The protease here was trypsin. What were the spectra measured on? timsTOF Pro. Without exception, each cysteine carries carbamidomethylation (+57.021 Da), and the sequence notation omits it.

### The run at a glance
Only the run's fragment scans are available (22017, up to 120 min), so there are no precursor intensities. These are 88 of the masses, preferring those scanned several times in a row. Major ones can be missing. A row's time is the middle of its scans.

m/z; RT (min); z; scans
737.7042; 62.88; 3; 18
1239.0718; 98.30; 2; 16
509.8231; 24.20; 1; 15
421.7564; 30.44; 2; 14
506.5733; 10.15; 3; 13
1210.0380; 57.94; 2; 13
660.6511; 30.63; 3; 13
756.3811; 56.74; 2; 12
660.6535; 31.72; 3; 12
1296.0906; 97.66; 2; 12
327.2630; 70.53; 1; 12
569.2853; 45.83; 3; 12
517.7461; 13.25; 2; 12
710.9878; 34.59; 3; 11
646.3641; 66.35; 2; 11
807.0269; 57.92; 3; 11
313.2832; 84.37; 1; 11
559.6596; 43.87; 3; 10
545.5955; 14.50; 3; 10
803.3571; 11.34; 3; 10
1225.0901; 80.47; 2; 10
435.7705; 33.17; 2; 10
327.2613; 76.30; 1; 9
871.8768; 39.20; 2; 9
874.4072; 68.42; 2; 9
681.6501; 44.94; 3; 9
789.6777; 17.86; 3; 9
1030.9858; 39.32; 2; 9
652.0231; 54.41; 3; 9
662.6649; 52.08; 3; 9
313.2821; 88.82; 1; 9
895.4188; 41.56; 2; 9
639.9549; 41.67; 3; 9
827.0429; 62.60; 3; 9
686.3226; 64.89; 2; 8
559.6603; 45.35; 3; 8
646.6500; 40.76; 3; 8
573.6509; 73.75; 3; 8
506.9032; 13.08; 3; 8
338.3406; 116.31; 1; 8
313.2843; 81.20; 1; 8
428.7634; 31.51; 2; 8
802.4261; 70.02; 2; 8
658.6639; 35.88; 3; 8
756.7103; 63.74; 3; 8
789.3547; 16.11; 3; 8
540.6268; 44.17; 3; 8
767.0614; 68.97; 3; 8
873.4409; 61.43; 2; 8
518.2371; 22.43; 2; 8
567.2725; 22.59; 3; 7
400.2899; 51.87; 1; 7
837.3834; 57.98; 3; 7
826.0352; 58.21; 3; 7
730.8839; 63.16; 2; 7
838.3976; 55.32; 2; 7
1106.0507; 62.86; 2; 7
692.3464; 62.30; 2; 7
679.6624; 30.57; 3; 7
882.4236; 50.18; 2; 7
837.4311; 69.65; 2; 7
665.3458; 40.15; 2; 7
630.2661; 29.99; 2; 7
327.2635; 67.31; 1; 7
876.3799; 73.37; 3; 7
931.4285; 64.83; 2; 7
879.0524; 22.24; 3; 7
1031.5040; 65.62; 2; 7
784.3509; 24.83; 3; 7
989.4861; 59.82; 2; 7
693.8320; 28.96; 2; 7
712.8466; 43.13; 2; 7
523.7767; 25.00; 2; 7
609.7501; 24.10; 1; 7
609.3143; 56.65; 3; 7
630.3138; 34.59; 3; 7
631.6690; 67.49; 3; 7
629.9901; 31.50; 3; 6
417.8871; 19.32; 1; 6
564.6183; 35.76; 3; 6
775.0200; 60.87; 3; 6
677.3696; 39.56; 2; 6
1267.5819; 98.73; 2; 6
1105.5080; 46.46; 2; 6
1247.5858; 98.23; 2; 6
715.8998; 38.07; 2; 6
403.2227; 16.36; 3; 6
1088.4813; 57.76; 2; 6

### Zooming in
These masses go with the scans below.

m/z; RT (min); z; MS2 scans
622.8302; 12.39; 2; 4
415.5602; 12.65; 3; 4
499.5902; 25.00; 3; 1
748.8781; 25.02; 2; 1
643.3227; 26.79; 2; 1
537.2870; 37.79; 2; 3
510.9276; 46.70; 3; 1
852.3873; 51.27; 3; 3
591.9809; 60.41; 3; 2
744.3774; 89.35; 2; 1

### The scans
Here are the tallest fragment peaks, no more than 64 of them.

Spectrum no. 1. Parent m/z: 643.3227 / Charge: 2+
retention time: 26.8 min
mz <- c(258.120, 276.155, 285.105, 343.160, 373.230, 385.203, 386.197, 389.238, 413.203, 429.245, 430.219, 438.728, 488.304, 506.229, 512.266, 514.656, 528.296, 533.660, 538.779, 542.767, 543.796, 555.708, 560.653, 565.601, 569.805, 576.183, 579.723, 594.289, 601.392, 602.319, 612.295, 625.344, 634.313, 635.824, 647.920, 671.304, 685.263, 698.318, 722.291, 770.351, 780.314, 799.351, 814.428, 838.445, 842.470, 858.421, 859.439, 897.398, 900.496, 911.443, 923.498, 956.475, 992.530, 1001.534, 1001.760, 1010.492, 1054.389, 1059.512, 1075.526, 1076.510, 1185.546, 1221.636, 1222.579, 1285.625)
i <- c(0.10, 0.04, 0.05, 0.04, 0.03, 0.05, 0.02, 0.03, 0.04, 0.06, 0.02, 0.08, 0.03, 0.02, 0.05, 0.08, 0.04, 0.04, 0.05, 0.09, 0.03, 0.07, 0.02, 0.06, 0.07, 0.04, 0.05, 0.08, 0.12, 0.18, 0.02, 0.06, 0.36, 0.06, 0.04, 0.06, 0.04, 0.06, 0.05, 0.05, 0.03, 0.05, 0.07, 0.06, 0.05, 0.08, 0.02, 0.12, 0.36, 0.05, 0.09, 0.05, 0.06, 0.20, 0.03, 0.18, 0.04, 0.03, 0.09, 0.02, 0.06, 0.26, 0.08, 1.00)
Fragment matches:
y(2) 276.155
b(2) 285.105
y(3) 389.238
int. PSDI 413.203
y(4) 488.304
b(5)-CH4SO 506.229
int. PSDIV 512.266
y(10)++ 569.805
y(5) 601.392
precursor-H2O++ 634.313
b(6) 685.263
b(8) 897.398
y(8) 900.496
y(9) 1001.534
b(9) 1010.492
Putative peptide: M[+15.9949]HTPSDIVLEK - almost certain

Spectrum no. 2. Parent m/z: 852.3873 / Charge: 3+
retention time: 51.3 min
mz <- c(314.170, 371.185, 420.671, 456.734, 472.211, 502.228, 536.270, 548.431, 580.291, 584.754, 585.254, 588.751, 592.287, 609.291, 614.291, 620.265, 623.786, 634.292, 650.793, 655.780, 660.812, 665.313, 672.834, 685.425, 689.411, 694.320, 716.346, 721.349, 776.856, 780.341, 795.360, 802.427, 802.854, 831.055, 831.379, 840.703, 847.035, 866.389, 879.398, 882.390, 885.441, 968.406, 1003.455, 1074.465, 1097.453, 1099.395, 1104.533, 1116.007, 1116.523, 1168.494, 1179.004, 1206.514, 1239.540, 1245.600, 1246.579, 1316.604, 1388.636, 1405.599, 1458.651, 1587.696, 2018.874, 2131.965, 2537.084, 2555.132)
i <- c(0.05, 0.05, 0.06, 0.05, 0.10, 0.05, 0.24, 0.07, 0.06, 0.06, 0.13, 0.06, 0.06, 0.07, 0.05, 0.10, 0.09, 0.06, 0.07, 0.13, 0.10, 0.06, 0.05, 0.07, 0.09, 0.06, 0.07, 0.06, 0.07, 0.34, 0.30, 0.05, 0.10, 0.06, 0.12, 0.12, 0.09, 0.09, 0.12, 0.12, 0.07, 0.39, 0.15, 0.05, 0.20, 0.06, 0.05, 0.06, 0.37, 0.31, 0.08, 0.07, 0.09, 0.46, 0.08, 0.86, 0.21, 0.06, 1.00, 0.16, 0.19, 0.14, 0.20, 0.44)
Fragment matches:
int. IEA 314.170
b(8)++ 502.228
y(4) 536.270
y(10)++ 584.754
b(10)-H2O++ 614.291
y(11)++ 620.265
y(12)-CH4SO++ 623.786
y(12)++ 655.780
y(5) 665.313
b(12)++ 694.320
b(13)-NH3++ 721.349
y(14)++ 776.856
y(6) 780.341
b(16)-H2O++ 879.398
y(8) 968.406
b(8) 1003.455
y(9) 1097.453
y(19)-H2O++ 1104.533
b(9) 1116.523
y(10) 1168.494
y(11) 1239.540
b(10) 1245.600
b(11) 1316.604
b(13) 1458.651
b(14) 1587.696
precursor 2555.132
Putative peptide: AEELREQM[+15.9949]IEAAAESTDELM[+15.9949]EK - highly likely

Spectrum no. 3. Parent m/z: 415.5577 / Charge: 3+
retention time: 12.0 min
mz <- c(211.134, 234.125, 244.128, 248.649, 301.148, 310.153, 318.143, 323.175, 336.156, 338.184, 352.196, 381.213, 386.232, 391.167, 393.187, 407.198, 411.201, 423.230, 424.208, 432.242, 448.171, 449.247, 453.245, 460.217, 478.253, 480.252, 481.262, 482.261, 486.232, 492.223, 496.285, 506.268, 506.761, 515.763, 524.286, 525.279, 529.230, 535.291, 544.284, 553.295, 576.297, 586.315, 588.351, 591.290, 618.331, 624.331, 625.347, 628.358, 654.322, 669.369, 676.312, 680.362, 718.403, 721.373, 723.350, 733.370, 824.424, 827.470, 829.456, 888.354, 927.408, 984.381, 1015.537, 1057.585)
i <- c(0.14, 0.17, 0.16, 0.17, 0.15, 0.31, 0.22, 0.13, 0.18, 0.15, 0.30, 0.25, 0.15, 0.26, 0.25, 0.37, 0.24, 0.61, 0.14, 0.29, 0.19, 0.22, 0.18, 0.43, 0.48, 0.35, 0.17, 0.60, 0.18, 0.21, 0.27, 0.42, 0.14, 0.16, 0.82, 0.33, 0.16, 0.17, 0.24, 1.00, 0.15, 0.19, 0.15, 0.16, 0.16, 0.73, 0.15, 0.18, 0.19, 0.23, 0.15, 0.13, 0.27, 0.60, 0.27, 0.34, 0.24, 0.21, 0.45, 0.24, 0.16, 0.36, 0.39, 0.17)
Fragment matches:
int. AAT 244.128
int. ATY-H2O 318.143
int. ATY 336.156
b(3) 352.196
y(3) 381.213
b(4) 423.230
y(4) 482.261
a(5) 496.285
b(5)-H2O 506.268
y(10)-H2O++ 506.761
y(10)++ 515.763
b(5) 524.286
y(5)-H2O 535.291
y(5) 553.295
y(6) 624.331
y(7) 721.373
Putative peptide: ITHATPAATYAK - about even / LTHATPAATYAK - about even
The sequence fits with Ile and with Leu.

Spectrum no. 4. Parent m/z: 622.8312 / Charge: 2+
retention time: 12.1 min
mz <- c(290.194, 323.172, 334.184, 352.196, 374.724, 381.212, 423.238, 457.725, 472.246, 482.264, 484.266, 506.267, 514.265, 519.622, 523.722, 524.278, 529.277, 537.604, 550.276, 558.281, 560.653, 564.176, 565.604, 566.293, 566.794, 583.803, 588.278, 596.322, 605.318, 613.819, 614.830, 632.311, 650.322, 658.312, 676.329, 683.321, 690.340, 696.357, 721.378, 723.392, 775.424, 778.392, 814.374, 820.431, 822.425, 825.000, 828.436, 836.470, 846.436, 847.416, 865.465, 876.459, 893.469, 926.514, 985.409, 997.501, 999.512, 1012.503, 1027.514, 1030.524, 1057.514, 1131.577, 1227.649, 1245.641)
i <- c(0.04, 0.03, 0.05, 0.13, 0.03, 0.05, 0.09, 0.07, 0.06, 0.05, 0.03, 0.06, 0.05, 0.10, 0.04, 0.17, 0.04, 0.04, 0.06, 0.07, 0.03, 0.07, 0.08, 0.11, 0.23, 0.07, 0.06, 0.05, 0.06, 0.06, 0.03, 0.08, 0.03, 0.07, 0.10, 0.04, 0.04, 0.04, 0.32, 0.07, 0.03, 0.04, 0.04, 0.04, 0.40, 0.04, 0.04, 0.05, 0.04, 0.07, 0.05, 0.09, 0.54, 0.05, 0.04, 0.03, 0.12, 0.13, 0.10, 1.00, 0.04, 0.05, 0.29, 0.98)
Fragment matches:
b(3)-H2O 334.184
b(3) 352.196
y(3) 381.212
b(4) 423.238
y(4) 482.264
b(5)-H2O 506.267
b(10)++ 514.265
b(5) 524.278
y(11)++ 566.293
precursor-H2O++ 613.819
y(7) 721.378
y(8) 822.425
b(9)-H2O 846.436
y(9)-NH3 876.459
y(9) 893.469
y(10)-H2O 1012.503
b(10) 1027.514
y(10) 1030.524
y(11) 1131.577
Putative peptide: ITHATPAATYAK - about even / LTHATPAATYAK - about even
The sequence fits with Ile and with Leu.

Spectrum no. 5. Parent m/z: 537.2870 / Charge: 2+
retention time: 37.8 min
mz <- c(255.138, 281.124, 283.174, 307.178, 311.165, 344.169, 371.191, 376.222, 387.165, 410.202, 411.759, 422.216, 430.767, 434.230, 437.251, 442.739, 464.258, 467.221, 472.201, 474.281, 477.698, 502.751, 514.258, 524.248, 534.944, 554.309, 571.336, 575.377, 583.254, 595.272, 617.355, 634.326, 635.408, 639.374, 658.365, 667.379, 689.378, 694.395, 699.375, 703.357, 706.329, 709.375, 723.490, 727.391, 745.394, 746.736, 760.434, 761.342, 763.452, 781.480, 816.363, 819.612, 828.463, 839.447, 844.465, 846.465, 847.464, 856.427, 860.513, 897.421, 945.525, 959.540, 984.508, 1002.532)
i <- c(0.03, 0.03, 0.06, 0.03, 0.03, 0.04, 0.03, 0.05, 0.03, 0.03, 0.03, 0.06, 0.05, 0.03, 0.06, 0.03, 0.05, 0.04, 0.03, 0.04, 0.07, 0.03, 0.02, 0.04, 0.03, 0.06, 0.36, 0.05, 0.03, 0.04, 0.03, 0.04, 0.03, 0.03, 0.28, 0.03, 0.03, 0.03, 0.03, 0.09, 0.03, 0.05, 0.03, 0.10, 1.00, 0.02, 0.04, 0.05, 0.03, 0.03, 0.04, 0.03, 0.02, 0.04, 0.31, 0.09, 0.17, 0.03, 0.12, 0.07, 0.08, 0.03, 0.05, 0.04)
Fragment matches:
y(2)-NH3 344.169
int. VSSP 371.191
y(8)-H2O++ 464.258
y(3) 474.281
y(4)-NH3 554.309
y(4) 571.336
y(5) 658.365
y(6)-H2O 727.391
y(6) 745.394
y(7) 844.465
y(9) 1002.532
Putative peptide: AGTVSSPIWR - almost certain

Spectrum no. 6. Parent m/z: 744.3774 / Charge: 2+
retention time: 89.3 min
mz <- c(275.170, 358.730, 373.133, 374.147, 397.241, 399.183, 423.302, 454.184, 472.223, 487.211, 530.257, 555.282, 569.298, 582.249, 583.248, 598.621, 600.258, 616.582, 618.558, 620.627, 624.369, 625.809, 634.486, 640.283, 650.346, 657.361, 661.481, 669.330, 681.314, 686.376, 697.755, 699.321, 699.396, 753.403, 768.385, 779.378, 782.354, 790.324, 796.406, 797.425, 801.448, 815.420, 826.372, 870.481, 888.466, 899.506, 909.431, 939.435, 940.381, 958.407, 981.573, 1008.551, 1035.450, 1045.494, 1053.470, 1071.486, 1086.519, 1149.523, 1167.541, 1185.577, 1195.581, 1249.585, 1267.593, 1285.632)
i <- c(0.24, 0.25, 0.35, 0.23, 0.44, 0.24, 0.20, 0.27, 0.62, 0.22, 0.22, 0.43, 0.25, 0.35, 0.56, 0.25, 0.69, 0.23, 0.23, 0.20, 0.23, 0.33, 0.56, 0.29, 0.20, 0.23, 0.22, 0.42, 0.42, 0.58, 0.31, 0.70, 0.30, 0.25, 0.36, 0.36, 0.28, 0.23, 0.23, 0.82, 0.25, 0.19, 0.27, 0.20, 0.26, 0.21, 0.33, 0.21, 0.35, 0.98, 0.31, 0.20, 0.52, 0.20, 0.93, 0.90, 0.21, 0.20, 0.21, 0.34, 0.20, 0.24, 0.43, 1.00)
Fragment matches:
b(4) 373.133
b(5)-H2O 454.184
b(6)-H2O 582.249
b(6) 600.258
b(7)-H2O 681.314
b(7) 699.321
y(9)-H2O 870.481
b(10)-H2O 940.381
b(10) 958.407
b(11)-H2O 1053.470
b(11) 1071.486
b(12)-NH3 1167.541
b(13)-H2O 1267.593
b(13) 1285.632
Putative peptide: EGDAVQVGDSLLTLA - highly likely

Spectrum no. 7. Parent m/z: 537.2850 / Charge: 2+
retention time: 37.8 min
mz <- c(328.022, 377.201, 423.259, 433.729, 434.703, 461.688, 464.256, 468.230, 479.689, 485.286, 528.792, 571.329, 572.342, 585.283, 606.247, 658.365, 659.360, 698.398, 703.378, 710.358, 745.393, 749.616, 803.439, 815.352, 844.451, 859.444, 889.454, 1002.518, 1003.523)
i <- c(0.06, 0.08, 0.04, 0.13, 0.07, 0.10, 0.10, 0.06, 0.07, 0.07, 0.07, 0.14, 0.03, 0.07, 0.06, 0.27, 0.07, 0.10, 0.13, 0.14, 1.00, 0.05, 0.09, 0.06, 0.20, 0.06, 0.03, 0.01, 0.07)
The same precursor as scan 5 and at about the same time. The peaks in common include that scan's y(4), y(5), y(6), y(7) and y(9).
Fragment matches:
y(8)-H2O++ 464.256
y(4) 571.329
y(5) 658.365
y(6) 745.393
y(7) 844.451
y(9) 1002.518
Putative peptide: AGTVSSPIWR - almost certain

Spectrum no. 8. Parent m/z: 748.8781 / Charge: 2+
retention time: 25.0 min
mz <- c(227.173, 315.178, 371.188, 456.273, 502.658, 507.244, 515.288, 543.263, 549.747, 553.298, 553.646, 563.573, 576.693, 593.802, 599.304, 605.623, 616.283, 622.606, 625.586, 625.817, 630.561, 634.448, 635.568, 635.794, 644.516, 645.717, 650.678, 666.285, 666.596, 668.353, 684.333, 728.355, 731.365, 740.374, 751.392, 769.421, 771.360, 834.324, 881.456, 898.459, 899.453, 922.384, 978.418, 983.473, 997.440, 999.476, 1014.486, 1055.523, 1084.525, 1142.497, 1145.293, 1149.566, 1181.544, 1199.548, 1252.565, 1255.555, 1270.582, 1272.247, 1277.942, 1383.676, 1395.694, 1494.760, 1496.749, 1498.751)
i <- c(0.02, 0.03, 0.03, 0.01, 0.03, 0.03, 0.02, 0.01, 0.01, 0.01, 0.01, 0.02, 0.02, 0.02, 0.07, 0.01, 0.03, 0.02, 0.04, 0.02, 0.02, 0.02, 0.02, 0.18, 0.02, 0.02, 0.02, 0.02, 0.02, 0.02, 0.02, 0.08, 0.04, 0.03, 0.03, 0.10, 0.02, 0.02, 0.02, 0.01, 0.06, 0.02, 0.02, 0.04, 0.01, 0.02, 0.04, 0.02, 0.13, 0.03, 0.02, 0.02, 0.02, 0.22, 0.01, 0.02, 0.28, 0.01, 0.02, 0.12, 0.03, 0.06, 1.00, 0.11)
Fragment matches:
b(2) 227.173
int. IADA 371.188
y(8)++ 507.244
b(6) 599.304
y(11)++ 635.794
b(7) 728.355
precursor-NH3++ 740.374
y(6) 769.421
y(7) 898.459
y(9) 1084.525
y(10)-H2O 1181.544
y(10) 1199.548
y(11)-H2O 1252.565
y(11) 1270.582
y(12) 1383.676
precursor 1496.749
Putative peptide: LIADADETYRTTK - almost certain

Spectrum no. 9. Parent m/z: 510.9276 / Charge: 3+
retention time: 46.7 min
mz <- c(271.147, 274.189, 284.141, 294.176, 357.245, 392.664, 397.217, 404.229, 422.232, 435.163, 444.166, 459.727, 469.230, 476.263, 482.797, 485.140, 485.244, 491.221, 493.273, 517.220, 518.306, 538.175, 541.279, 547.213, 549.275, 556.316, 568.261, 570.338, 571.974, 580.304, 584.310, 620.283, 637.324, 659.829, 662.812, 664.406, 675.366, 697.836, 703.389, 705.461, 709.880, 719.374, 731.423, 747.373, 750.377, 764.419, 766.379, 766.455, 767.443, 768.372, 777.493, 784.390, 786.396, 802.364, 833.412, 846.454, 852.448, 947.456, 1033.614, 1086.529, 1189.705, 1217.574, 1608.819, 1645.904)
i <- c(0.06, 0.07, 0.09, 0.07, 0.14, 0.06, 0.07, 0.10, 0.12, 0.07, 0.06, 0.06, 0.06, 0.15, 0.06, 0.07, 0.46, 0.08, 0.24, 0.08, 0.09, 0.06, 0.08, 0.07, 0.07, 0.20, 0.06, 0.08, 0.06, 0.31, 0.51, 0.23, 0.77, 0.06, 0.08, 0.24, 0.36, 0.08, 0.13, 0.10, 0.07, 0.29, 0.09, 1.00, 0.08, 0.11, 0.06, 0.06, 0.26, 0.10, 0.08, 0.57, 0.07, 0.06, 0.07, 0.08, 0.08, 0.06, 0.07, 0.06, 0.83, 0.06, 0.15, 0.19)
Fragment matches:
b(2) 271.147
b(5)-NH3++ 284.141
y(2) 294.176
y(3)-H2O 404.229
y(3) 422.232
b(4) 485.244
y(4) 493.273
a(5) 556.316
y(5) 580.304
b(5) 584.310
y(6) 637.324
a(6) 719.374
b(6) 747.373
y(7)-H2O 766.379
y(7) 784.390
y(8) 947.456
Putative peptide: NRVDVYFGSAQFK - almost certain

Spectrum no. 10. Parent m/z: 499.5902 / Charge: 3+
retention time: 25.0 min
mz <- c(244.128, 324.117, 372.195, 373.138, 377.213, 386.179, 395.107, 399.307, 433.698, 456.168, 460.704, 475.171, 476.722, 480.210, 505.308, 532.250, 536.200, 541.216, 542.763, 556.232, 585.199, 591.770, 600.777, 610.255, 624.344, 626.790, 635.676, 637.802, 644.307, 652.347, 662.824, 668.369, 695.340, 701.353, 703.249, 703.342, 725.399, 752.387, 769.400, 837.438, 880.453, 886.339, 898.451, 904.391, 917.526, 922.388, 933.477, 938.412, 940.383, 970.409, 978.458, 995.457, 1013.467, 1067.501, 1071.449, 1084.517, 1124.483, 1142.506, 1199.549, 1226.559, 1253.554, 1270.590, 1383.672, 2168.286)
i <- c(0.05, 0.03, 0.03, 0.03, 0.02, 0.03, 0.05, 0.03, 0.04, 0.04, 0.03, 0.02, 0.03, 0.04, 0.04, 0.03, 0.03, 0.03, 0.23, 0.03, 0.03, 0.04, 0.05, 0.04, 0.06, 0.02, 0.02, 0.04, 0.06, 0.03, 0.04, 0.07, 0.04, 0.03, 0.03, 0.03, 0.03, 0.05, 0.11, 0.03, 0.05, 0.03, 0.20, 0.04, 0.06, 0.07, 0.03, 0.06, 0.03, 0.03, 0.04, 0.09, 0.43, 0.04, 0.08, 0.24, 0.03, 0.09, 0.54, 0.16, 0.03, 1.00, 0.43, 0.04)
The same neutral mass as scan 8, at another charge and at about the same time. The peaks in common include that scan's y(7), y(9), y(10), y(11) and y(12).
Fragment matches:
y(4) 505.308
y(9)++ 542.763
y(10)-NH3++ 591.770
y(11)-H2O++ 626.790
y(5) 668.369
y(6)-NH3 752.387
y(7)-H2O 880.453
y(7) 898.451
y(9)-NH3 1067.501
y(9) 1084.517
y(10) 1199.549
y(11)-NH3 1253.554
y(11) 1270.590
y(12) 1383.672
Putative peptide: LIADADETYRTTK - almost certain

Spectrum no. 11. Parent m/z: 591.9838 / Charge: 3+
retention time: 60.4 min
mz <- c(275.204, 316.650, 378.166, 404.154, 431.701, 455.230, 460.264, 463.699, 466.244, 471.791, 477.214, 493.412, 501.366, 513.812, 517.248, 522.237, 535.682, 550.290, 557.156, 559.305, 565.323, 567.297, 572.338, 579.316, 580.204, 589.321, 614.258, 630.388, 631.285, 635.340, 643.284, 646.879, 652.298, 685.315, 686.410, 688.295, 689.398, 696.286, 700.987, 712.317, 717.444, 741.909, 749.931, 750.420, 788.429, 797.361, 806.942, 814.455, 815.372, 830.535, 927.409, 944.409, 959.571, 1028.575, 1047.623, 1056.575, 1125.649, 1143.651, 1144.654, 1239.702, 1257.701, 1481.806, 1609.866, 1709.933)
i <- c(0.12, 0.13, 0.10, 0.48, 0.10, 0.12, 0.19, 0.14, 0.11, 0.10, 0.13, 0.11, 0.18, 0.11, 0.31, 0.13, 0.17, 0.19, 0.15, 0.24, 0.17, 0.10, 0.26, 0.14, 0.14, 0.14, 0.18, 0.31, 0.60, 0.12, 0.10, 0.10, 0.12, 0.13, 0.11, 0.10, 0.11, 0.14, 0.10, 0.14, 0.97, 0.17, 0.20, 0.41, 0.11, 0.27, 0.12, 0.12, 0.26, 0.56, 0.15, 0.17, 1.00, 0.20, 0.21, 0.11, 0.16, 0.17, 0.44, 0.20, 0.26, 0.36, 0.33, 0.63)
Fragment matches:
y(2) 275.204
b(3) 404.154
y(4) 501.366
b(4) 517.248
y(10)++ 572.338
b(5)-NH3 614.258
b(5) 631.285
y(6) 717.444
y(13)++ 749.931
b(7)-H2O 797.361
b(7) 815.372
y(7) 830.535
b(8) 944.409
y(8) 959.571
y(10)-H2O 1125.649
y(10) 1143.651
y(11)-H2O 1239.702
y(11) 1257.701
y(13)-NH3 1481.806
y(14)-NH3 1609.866
Putative peptide: M[+15.9949]QQLNPSEISEILKK - almost certain

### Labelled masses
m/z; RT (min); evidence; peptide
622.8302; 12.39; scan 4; ITHATPAATYAK (I or L uncertain)
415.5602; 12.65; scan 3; ITHATPAATYAK (I or L uncertain)
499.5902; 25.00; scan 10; LIADADETYRTTK
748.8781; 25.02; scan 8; LIADADETYRTTK
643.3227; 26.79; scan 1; M[+15.9949]HTPSDIVLEK
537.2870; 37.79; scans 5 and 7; AGTVSSPIWR
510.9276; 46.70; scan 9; NRVDVYFGSAQFK
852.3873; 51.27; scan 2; AEELREQM[+15.9949]IEAAAESTDELM[+15.9949]EK
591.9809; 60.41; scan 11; M[+15.9949]QQLNPSEISEILKK
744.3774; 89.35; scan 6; EGDAVQVGDSLLTLA